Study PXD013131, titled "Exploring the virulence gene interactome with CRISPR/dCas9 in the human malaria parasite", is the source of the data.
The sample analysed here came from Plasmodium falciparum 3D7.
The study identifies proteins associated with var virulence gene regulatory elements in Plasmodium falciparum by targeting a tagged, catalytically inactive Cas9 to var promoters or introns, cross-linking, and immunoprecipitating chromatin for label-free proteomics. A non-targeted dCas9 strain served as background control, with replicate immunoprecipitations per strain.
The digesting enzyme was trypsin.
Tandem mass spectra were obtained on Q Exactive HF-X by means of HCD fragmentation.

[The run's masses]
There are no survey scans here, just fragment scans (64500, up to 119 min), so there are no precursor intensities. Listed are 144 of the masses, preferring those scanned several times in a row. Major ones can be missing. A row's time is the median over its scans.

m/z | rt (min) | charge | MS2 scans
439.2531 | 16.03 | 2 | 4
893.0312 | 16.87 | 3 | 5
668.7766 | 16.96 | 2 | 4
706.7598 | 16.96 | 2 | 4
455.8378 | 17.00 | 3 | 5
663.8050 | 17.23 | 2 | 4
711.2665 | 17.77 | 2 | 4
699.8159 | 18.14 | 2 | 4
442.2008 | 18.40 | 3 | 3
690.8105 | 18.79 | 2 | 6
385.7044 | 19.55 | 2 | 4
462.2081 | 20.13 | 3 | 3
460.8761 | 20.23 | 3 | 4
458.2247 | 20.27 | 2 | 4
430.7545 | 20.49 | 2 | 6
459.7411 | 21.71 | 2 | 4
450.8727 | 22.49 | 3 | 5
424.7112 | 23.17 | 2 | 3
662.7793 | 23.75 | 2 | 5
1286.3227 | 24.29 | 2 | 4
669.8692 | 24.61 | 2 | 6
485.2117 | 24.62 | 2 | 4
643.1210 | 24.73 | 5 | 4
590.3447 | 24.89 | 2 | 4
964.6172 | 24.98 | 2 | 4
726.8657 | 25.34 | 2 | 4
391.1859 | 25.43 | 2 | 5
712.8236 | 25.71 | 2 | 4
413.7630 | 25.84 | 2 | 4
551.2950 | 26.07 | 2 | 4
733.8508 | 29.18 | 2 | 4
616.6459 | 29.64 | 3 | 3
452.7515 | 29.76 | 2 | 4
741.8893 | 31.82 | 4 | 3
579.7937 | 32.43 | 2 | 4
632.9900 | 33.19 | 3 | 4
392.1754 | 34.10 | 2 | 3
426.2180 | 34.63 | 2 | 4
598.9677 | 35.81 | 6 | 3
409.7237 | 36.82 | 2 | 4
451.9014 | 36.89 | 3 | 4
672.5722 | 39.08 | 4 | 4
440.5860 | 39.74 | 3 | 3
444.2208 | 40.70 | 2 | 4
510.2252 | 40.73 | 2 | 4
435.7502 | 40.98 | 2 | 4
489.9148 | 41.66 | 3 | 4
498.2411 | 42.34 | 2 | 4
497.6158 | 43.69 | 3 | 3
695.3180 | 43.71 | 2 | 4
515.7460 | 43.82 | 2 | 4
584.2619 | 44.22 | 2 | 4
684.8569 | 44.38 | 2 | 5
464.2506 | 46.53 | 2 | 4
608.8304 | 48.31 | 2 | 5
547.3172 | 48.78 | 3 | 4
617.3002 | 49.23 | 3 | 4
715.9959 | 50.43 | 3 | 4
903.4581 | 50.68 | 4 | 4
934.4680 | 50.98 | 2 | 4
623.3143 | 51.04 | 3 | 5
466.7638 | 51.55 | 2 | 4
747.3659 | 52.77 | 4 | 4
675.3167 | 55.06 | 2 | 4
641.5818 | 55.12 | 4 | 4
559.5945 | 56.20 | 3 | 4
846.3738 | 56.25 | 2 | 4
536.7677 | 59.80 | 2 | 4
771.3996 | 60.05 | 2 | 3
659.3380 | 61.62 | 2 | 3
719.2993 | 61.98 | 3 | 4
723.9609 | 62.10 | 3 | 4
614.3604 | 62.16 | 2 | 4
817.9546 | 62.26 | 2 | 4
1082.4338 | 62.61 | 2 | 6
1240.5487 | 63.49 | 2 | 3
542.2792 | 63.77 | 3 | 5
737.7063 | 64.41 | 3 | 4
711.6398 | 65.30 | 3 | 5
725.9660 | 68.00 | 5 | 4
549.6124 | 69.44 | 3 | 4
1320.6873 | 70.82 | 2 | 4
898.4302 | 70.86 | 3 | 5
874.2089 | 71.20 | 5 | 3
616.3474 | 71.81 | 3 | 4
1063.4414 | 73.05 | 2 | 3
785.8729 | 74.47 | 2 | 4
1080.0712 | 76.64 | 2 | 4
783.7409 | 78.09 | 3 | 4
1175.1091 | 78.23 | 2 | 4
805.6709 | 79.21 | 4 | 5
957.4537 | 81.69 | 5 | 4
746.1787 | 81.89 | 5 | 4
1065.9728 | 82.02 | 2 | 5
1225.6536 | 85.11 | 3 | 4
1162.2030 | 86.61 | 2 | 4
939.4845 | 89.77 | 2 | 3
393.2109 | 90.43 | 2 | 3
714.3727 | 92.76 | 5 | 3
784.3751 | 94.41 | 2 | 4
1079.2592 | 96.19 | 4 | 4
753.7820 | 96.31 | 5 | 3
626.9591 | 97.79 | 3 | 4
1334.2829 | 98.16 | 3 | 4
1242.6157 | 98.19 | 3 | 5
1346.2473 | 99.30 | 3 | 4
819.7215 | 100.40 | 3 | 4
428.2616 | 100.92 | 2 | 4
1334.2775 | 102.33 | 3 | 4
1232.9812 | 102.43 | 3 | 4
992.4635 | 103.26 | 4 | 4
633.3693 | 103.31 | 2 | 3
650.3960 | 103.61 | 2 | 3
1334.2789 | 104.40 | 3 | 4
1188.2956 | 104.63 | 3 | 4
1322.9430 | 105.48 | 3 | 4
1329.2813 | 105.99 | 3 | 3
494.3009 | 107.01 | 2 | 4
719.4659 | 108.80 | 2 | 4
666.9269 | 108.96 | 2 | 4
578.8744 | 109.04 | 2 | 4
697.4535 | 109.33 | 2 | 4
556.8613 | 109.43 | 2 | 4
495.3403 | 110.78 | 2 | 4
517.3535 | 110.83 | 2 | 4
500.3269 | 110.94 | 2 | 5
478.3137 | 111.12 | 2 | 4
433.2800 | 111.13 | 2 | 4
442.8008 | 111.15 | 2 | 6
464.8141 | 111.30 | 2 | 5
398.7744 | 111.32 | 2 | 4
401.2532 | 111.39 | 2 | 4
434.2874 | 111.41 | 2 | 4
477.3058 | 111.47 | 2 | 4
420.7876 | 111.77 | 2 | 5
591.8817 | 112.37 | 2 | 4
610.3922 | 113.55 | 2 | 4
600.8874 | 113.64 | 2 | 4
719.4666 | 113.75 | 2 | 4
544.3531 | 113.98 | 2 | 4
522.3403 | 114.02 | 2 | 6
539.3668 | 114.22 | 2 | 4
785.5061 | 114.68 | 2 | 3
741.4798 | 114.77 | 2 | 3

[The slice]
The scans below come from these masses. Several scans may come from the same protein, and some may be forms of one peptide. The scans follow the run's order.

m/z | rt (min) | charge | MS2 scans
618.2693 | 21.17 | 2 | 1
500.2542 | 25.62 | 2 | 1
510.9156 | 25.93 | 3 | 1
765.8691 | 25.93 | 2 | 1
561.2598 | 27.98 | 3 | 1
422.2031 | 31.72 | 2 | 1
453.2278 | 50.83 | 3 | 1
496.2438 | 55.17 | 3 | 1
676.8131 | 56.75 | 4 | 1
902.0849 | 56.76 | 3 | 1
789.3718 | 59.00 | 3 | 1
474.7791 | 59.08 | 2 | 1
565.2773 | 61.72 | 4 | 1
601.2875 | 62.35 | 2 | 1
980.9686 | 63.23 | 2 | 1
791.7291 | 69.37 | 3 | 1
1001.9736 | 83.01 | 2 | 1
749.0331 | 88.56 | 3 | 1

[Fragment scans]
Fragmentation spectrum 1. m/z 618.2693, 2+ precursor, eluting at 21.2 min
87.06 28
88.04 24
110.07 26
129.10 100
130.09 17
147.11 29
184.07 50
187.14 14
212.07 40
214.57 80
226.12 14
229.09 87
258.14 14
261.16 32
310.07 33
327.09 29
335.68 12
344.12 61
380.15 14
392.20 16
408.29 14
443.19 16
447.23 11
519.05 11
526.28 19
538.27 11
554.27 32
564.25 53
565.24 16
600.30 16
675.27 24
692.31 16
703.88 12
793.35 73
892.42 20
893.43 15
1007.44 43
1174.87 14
Peak labels:
- 147.11: y1
- 261.16: y2
- 392.20: y3
- 564.25: y5
- 692.31: y6
- 793.35: y7
- 892.42: y8
- 1007.44: y9
- 229.09: b2
- 344.12: b3
- 443.19: b4
- 129.10: y1-H2O
- 130.09: y1-NH3
- 675.27: y6-NH3
- 212.07: b2-NH3
- 327.09: b3-NH3
- 87.06: a1
- 88.04: imm(D)
Candidate: NNDVTQGDMNK
Reliability: 99%

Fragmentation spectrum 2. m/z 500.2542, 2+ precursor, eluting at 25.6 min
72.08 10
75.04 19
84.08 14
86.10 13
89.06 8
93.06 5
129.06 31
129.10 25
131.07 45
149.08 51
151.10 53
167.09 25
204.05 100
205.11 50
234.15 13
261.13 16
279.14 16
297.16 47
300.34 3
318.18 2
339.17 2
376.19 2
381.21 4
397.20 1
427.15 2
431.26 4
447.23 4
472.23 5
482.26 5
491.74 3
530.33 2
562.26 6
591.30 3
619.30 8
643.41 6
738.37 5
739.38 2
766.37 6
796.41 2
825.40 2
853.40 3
Peak labels:
- 234.15: y2
- 381.21: y3
- 472.23: b5
- 619.30: b6
- 766.37: b7
- 853.40: b8
- 129.10: y1-H2O
- 825.40: y8-H2O
- 591.30: a6
- 738.37: a7
- 491.74: parent-NH3++
- 84.08: imm(K-NH3)
Candidate: RGGNSFFSK
Reliability: 90%

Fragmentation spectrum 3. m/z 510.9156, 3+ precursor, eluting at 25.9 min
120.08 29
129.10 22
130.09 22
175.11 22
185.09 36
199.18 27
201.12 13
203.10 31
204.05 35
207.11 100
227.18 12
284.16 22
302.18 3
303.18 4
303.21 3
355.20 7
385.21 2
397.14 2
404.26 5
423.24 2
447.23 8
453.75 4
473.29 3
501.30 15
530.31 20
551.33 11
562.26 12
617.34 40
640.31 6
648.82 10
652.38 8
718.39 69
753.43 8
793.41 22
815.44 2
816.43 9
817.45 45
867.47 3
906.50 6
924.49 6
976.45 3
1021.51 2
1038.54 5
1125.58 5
Peak labels:
- 303.21: y2
- 404.26: y3
- 551.33: y4
- 652.38: y5
- 753.43: y6
- 867.47: y7
- 924.49: y8
- 1038.54: y9
- 1125.58: y10
- 648.82: y12++
- 129.10: y1-H2O
- 130.09: y1-NH3
- 453.75: y8-H2O++
- 1021.51: y9-NH3
- 640.31: y12-NH3++
- 207.11: a2
- 120.08: imm(F)
Candidate: SFGNSNGNTTFTRK
Reliability: 99%

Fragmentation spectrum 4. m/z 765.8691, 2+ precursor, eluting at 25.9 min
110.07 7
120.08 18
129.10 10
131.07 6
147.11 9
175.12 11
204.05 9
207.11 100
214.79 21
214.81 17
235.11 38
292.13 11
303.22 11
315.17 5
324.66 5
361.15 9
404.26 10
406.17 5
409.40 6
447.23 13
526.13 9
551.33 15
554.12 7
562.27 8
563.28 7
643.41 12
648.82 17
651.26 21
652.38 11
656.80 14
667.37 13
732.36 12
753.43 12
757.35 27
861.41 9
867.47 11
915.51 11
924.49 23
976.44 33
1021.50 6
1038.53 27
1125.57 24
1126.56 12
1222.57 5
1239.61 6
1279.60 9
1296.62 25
Same neutral mass as scan 3, at another charge and at about the same time. The peaks in common include scan 3's y4, y5, y6, y7, y8, y9, y10 and y12++.
Peak labels:
- 147.11: y1
- 303.22: y2
- 404.26: y3
- 551.33: y4
- 652.38: y5
- 753.43: y6
- 867.47: y7
- 924.49: y8
- 1038.53: y9
- 1125.57: y10
- 563.28: y10++
- 1239.61: y11
- 1296.62: y12
- 648.82: y12++
- 235.11: b2
- 292.13: b3
- 406.17: b4
- 129.10: y1-H2O
- 1021.50: y9-NH3
- 1222.57: y11-NH3
- 1279.60: y12-NH3
- 207.11: a2
- 757.35: parent-NH3++
- 120.08: imm(F)
Candidate: SFGNSNGNTTFTRK
Reliability: 99%

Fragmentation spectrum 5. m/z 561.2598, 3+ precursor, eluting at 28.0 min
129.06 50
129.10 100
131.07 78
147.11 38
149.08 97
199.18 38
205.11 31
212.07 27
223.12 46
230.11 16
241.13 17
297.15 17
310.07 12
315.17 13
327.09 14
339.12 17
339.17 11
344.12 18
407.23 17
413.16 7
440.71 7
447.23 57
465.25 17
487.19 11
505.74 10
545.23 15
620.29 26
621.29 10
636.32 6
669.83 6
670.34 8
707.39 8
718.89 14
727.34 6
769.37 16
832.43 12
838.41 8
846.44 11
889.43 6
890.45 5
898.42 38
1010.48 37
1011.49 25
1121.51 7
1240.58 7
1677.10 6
Relative to scan 1, this peptide measures about 446.23 Da heavier. Recurring here: scan 1's b3 and y1. Moved by the same mass: that scan's y2 to 707.39 (y6 here), y3 to 838.41 (y7 here), y5 to 1010.48 (y9 here).
Peak labels:
- 147.11: y1
- 465.25: y4
- 707.39: y6
- 838.41: y7
- 1010.48: y9
- 505.74: y9++
- 620.29: y11++
- 669.83: y12++
- 727.34: y13++
- 344.12: b3
- 129.10: y1-H2O
- 447.23: y4-H2O
- 1121.51: y10-NH3
- 212.07: b2-NH3
- 327.09: b3-NH3
- 670.34: y12++ 13C
Candidate: NNDVTQGDMNKGFNK
Reliability: 99%

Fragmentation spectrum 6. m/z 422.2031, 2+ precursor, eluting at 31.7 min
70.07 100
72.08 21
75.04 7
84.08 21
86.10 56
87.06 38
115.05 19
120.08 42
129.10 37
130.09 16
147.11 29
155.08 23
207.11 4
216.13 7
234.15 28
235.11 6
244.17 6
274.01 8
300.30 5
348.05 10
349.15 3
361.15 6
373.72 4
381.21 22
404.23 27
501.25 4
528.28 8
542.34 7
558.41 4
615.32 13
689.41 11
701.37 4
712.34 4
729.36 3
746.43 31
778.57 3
Peak labels:
- 147.11: y1
- 234.15: y2
- 381.21: y3
- 528.28: y4
- 615.32: y5
- 729.36: y6
- 115.05: b2
- 129.10: y1-H2O
- 130.09: y1-NH3
- 216.13: y2-H2O
- 712.34: y6-NH3
- 87.06: a2
- 349.15: NSF internal
- 84.08: imm(K-NH3)
- 120.08: imm(F)
Candidate: GGNSFFSK
Reliability: 99%

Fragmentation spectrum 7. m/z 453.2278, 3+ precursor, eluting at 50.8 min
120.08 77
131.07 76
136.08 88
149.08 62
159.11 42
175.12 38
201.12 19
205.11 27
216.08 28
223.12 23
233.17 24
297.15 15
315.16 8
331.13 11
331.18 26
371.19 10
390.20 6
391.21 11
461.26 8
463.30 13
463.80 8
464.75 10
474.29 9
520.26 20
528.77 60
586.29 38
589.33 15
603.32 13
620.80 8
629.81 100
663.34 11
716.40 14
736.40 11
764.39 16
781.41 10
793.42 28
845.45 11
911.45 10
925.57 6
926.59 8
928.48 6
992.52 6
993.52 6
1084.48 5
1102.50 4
Peak labels:
- 175.12: y1
- 781.41: y6
- 391.21: y6++
- 928.48: y7
- 464.75: y7++
- 528.77: y8++
- 586.29: y9++
- 629.81: y10++
- 461.26: y3-NH3
- 663.34: y5-NH3
- 764.39: y6-NH3
- 911.45: y7-NH3
- 520.26: y8-NH3++
- 620.80: y10-H2O++
- 159.11: a2
- 331.13: SDQ internal
- 120.08: imm(F)
Candidate: VSDQFTAMFRR
Reliability: 99%

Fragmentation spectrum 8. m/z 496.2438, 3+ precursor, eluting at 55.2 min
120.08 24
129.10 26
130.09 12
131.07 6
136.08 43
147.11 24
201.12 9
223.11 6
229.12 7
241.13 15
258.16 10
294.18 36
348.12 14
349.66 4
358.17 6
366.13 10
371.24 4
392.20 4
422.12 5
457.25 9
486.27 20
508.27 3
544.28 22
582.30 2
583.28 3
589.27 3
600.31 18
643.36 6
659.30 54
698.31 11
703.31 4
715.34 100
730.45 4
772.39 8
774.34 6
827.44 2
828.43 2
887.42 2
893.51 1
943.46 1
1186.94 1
Peak labels:
- 147.11: y1
- 294.18: y2
- 457.25: y3
- 544.28: y4
- 659.30: y5
- 772.39: y6
- 887.42: y7
- 258.16: b2
- 371.24: b3
- 486.27: b4
- 600.31: b5
- 715.34: b6
- 358.17: b6++
- 943.46: b8
- 129.10: y1-H2O
- 130.09: y1-NH3
- 241.13: b2-NH3
- 582.30: b5-H2O
- 583.28: b5-NH3
- 698.31: b6-NH3
- 349.66: b6-NH3++
- 201.12: LD-CO internal
- 229.12: LD internal
- 366.13: DSY internal
- 120.08: imm(F)
- 136.08: imm(Y)
Candidate: TRLDNDLDSYFK
Reliability: 99%

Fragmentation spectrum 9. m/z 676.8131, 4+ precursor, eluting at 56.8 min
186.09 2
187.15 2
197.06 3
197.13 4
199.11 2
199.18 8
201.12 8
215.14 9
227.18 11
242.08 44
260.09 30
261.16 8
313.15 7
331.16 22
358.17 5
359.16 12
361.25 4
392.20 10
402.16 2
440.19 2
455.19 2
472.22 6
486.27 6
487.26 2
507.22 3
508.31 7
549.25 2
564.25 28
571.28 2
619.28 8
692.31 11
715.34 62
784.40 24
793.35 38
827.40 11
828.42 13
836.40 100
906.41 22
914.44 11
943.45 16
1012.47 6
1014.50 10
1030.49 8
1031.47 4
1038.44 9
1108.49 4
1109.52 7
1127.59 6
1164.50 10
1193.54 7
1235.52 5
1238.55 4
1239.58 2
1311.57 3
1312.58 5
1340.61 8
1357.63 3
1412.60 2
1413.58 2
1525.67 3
Peak labels:
- 261.16: y2
- 392.20: y3
- 507.22: y4
- 564.25: y5
- 692.31: y6
- 793.35: y7
- 1235.52: y11
- 486.27: b4
- 715.34: b6
- 358.17: b6++
- 828.42: b7
- 943.45: b8
- 472.22: b8++
- 1030.49: b9
- 1193.54: b10
- 1340.61: b11
- 906.41: b15++
- 1012.47: b9-H2O
- 402.16: TQGD internal
Candidate: TRLDNDLDSYFKNNDVTQGDMNK as its M+1 isotope
Reliability: 99%

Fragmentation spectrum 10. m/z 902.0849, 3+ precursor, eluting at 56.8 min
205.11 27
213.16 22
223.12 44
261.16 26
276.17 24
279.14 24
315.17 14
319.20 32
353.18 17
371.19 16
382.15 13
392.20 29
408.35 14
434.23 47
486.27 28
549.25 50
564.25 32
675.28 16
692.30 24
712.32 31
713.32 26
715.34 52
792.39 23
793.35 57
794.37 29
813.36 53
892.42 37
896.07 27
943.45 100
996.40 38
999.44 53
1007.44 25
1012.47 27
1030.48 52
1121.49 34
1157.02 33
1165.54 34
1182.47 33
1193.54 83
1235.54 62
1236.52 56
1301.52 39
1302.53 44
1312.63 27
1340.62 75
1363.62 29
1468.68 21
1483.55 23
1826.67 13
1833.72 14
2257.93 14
Peak labels:
- 261.16: y2
- 392.20: y3
- 564.25: y5
- 692.30: y6
- 793.35: y7
- 892.42: y8
- 1007.44: y9
- 1121.49: y10
- 1235.54: y11
- 1363.62: y12
- 486.27: b4
- 715.34: b6
- 943.45: b8
- 1030.48: b9
- 1193.54: b10
- 1340.62: b11
- 1468.68: b12
- 675.28: y6-NH3
- 1012.47: b9-H2O
- 896.07: parent-NH3+++
- 276.17: FK internal
Candidate: TRLDNDLDSYFKNNDVTQGDMNK as its M+1 isotope
Reliability: 99%

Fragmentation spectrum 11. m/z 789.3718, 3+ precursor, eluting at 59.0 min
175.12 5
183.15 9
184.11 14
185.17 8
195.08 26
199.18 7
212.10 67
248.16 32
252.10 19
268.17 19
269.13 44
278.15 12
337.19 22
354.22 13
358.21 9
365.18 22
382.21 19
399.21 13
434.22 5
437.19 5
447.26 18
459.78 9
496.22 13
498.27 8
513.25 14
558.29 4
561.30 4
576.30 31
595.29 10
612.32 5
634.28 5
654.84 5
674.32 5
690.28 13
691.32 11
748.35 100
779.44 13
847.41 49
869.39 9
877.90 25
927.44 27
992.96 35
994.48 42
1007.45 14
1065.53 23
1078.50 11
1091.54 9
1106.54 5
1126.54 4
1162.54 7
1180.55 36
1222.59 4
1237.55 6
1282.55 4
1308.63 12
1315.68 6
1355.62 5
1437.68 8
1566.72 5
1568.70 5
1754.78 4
Peak labels:
- 248.16: y2
- 447.26: y4
- 576.30: y5
- 691.32: y6
- 748.35: y7
- 847.41: y8
- 994.48: y9
- 1065.53: y10
- 1180.55: y11
- 1308.63: y12
- 654.84: y12++
- 1437.68: y13
- 1566.72: y14
- 1754.78: y16
- 877.90: y16++
- 927.44: y17++
- 992.96: y18++
- 1126.54: y21++
- 212.10: b2
- 269.13: b3
- 382.21: b4
- 513.25: b5
- 612.32: b6
- 358.21: y3-H2O
- 558.29: y5-H2O
- 1162.54: y11-H2O
- 869.39: y16-NH3++
- 195.08: b2-NH3
- 252.10: b3-NH3
- 365.18: b4-NH3
- 496.22: b5-NH3
- 595.29: b6-NH3
- 1355.62: b13-NH3
- 184.11: a2
- 354.22: a4
- 268.17: PGI internal
- 399.21: PGIM internal
- 498.27: PGIMV internal
Candidate: NPGIMVGMEEKDAFVGDEAQTK
Reliability: 99%

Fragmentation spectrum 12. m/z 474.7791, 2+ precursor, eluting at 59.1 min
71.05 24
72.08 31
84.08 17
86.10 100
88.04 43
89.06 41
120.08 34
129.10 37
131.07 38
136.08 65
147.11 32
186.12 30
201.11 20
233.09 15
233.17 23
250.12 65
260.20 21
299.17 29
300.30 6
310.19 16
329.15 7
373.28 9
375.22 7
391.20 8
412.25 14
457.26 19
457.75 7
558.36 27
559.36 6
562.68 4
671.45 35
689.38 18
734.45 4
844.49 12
Peak labels:
- 147.11: y1
- 260.20: y2
- 373.28: y3
- 558.36: y5
- 671.45: y6
- 391.20: b3
- 129.10: y1-H2O
- 250.12: a2
- 299.17: LNA internal
- 412.25: LNAL internal
- 84.08: imm(K-NH3)
- 86.10: imm(L/I)
- 136.08: imm(Y)
Candidate: NYLNALLK
Reliability: 98%

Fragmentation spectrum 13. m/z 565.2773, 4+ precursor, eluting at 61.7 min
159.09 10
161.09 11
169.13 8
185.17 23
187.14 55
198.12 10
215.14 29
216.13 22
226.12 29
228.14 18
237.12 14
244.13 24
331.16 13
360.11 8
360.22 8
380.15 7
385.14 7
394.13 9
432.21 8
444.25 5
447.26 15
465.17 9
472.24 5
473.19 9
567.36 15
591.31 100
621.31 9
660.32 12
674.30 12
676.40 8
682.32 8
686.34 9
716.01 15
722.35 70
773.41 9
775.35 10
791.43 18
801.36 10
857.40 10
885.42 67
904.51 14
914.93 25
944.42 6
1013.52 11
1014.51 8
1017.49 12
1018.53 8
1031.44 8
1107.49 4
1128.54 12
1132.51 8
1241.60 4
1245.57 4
Peak labels:
- 360.22: y3
- 447.26: y4
- 591.31: y6
- 722.35: y7
- 885.42: y8
- 1013.52: y9
- 1128.54: y10
- 1241.60: y11
- 621.31: y11++
- 857.40: y15++
- 914.93: y16++
- 215.14: b2
- 773.41: b7
- 1017.49: b9
- 187.14: a2
- 198.12: SK-H2O internal
- 216.13: SK internal
- 244.13: KD internal
- 331.16: SKD internal
- 360.11: DDE internal
- 432.21: TSKD internal
- 444.25: SKDL internal
- 472.24: KDLD internal
- 473.19: LDDE internal
Candidate: LTSKDLDDELDKYMGSSNVK
Reliability: 98%

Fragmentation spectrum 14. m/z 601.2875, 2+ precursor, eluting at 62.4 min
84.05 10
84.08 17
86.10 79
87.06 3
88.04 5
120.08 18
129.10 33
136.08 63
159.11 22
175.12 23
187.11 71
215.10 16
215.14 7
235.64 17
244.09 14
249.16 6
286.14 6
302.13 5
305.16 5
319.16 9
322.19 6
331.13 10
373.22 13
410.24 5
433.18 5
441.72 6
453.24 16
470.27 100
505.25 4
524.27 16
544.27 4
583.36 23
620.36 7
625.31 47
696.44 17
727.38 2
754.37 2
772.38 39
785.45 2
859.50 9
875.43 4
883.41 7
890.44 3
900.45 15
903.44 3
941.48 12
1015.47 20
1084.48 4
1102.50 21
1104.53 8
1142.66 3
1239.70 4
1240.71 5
Against scan 7, this peptide measures about 156.10 Da lighter. The peaks in common include that scan's y1. Moved by the same mass: that scan's y6 to 625.31 (y5 here), y7 to 772.38 (y6 here).
Peak labels:
- 175.12: y1
- 322.19: y2
- 524.27: y4
- 625.31: y5
- 772.38: y6
- 900.45: y7
- 1015.47: y8
- 1102.50: y9
- 187.11: b2
- 302.13: b3
- 305.16: y2-NH3
- 754.37: y6-H2O
- 883.41: y7-NH3
- 441.72: y7-H2O++
- 159.11: a2
- 331.13: SDQ internal
- 84.05: imm(Q-NH3)
- 88.04: imm(D)
- 120.08: imm(F)
Candidate: VSDQFTAMFR
Reliability: 99%

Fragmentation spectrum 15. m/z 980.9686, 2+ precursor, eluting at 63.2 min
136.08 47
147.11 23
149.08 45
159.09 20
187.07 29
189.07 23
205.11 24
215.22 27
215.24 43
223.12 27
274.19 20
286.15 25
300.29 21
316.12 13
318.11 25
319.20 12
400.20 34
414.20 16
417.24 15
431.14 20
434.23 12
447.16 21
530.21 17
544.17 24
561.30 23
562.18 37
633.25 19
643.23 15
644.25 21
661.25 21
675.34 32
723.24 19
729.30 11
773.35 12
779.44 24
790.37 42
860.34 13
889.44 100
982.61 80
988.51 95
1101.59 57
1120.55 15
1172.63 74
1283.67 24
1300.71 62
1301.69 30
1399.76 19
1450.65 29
Peak labels:
- 147.11: y1
- 417.24: y4
- 561.30: y6
- 675.34: y7
- 790.37: y8
- 889.44: y9
- 988.51: y10
- 1101.59: y11
- 1172.63: y12
- 1300.71: y13
- 1399.76: y14
- 189.07: b2
- 318.11: b3
- 447.16: b4
- 562.18: b5
- 661.25: b6
- 860.34: b8
- 773.35: y8-NH3
- 1283.67: y13-NH3
- 544.17: b5-H2O
- 643.23: b6-H2O
- 187.07: GE internal
- 316.12: GEE internal
- 414.20: DVQA internal
- 431.14: GEED internal
Candidate: MGEEDVQALVVDNGSGNVK
Reliability: 99%

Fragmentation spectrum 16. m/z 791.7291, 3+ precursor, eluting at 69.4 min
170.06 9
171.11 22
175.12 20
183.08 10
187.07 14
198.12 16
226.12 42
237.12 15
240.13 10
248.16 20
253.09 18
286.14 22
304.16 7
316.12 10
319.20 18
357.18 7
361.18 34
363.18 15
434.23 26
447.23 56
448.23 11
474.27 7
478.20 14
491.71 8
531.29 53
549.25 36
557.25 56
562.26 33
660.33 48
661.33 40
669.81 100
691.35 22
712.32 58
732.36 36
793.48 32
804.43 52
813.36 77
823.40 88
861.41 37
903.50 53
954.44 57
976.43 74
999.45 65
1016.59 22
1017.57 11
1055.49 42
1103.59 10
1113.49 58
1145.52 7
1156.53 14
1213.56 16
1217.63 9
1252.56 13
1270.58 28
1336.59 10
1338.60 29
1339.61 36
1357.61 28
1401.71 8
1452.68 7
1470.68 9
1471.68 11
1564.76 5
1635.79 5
Peak labels:
- 175.12: y1
- 304.16: y2
- 361.18: y3
- 474.27: y4
- 531.29: y5
- 660.33: y6
- 823.40: y7
- 954.44: y8
- 1055.49: y9
- 1156.53: y10
- 1213.56: y11
- 1270.58: y12
- 1357.61: y13
- 1470.68: y14
- 691.35: b6
- 804.43: b7
- 903.50: b8
- 1016.59: b9
- 1252.56: y12-H2O
- 1339.61: y13-H2O
- 1452.68: y14-H2O
- 226.12: b2-H2O
- 357.18: EGIG internal
- 1471.68: y14 13C
Candidate: KDLYGNIVLSGGTTMYEGIGER
Reliability: 99%

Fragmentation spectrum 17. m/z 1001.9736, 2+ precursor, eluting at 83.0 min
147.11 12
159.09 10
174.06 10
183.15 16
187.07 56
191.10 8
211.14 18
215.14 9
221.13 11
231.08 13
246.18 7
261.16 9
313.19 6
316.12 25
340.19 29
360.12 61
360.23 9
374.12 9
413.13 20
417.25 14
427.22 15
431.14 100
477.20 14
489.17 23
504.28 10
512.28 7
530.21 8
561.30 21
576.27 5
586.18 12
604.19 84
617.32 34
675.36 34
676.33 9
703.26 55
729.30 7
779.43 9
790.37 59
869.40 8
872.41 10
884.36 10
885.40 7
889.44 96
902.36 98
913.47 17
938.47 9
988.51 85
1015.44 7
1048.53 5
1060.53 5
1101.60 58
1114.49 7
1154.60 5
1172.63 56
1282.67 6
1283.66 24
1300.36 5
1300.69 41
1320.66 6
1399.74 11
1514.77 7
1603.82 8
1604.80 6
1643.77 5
Compared with scan 15, the neutral mass is about 42.01 Da heavier. Shared peaks include that scan's y4, y6, y8, y9, y10, y11, y12 and y13. Shifted by that mass: scan 15's b2 to 231.08, b3 to 360.12, b4 to 489.17, b5 to 604.19, b6 to 703.26.
Peak labels:
- 147.11: y1
- 246.18: y2
- 360.23: y3
- 417.25: y4
- 504.28: y5
- 561.30: y6
- 790.37: y8
- 889.44: y9
- 988.51: y10
- 1101.60: y11
- 1172.63: y12
- 1300.69: y13
- 174.06: b1
- 231.08: b2
- 360.12: b3
- 489.17: b4
- 604.19: b5
- 703.26: b6
- 902.36: b8
- 1015.44: b9
- 872.41: y9-NH3
- 1282.67: y13-H2O
- 1283.66: y13-NH3
- 586.18: b5-H2O
- 187.07: GE internal
- 313.19: QAL internal
- 316.12: GEE internal
- 374.12: EED internal
- 431.14: GEED internal
Candidate: (ac)-MGEEDVQALVVDNGSGNVK
Reliability: 99%

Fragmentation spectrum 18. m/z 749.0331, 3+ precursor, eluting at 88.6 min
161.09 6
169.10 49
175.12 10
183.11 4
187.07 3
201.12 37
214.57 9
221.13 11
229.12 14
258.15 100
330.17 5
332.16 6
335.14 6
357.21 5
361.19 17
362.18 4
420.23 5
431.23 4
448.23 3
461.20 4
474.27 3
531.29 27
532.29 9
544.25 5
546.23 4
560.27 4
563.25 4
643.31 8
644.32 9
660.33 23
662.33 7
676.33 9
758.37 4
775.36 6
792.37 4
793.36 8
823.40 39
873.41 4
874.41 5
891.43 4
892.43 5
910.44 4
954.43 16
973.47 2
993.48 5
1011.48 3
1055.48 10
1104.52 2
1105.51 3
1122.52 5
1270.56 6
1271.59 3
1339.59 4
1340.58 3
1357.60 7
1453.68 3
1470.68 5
Against scan 16, this peptide measures about 128.09 Da lighter. Shared peaks include that scan's y5, y6, y7, y8, y9, y12, y13 and y14. Moved by the same mass: scan 16's b6 to 563.25 (b5 here), b7 to 676.33 (b6 here).
Peak labels:
- 175.12: y1
- 361.19: y3
- 474.27: y4
- 531.29: y5
- 660.33: y6
- 823.40: y7
- 954.43: y8
- 1055.48: y9
- 1270.56: y12
- 1357.60: y13
- 1470.68: y14
- 229.12: b2
- 563.25: b5
- 676.33: b6
- 643.31: y6-NH3
- 1339.59: y13-H2O
- 1340.58: y13-NH3
- 1453.68: y14-NH3
- 546.23: b5-NH3
- 758.37: b7-NH3
- 201.12: a2
- 187.07: EG internal
- 258.15: LSG internal
- 335.14: YGN internal
- 357.21: VLSG internal
Candidate: DLYGNIVLSGGTTMYEGIGER
Reliability: 99%

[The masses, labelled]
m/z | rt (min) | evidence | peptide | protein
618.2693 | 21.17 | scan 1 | NNDVTQGDMNK | FoP domain-containing protein, putative (C0H4F1)
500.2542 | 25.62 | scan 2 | RGGNSFFSK | FoP domain-containing protein, putative (C0H4F1)
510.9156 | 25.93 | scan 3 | SFGNSNGNTTFTRK | FoP domain-containing protein, putative (C0H4F1)
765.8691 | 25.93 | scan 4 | SFGNSNGNTTFTRK | FoP domain-containing protein, putative (C0H4F1)
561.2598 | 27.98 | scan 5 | NNDVTQGDMNKGFNK | FoP domain-containing protein, putative (C0H4F1)
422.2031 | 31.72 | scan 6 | GGNSFFSK | FoP domain-containing protein, putative (C0H4F1)
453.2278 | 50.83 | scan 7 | VSDQFTAMFRR | PF10_0084 (or a close relative)
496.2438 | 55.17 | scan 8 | TRLDNDLDSYFK | FoP domain-containing protein, putative (C0H4F1)
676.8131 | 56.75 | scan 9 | TRLDNDLDSYFKNNDVTQGDMNK as its M+1 isotope | FoP domain-containing protein, putative (C0H4F1)
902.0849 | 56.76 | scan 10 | TRLDNDLDSYFKNNDVTQGDMNK as its M+1 isotope | FoP domain-containing protein, putative (C0H4F1)
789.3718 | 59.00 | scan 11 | NPGIMVGMEEKDAFVGDEAQTK | ACT1
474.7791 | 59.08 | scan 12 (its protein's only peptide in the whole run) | NYLNALLK | Mitochondrial fission 1 protein (Q8IE63) (rests on one peptide)
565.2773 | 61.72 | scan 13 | LTSKDLDDELDKYMGSSNVK | FoP domain-containing protein, putative (C0H4F1)
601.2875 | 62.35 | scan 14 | VSDQFTAMFR | PF10_0084 (or a close relative)
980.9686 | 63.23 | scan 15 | MGEEDVQALVVDNGSGNVK | ACT1
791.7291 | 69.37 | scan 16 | KDLYGNIVLSGGTTMYEGIGER | ACT1
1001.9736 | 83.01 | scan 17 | (ac)-MGEEDVQALVVDNGSGNVK | ACT1
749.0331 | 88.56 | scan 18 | DLYGNIVLSGGTTMYEGIGER | ACT1

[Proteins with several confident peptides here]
- Scans 1, 2, 3, 4, 5, 6, 8, 9, 10 and 13: 8 peptides of FoP domain-containing protein, putative (PF3D7_0519700, C0H4F1). These scans cover residues 73-81, 94-107 and 143-189 of its 192 residues.
- Scans 7 and 14: 2 peptides of Tubulin beta chain (PF10_0084, Q7KQL5). These scans cover residues 381-391 of its 445 residues. Each could also come from a close relative.
- Scans 11, 15, 16, 17 and 18: 4 peptides of Actin-1 (ACT1, Q8I4X0). These scans cover residues 1-19, 41-62 and 292-313 of its 376 residues.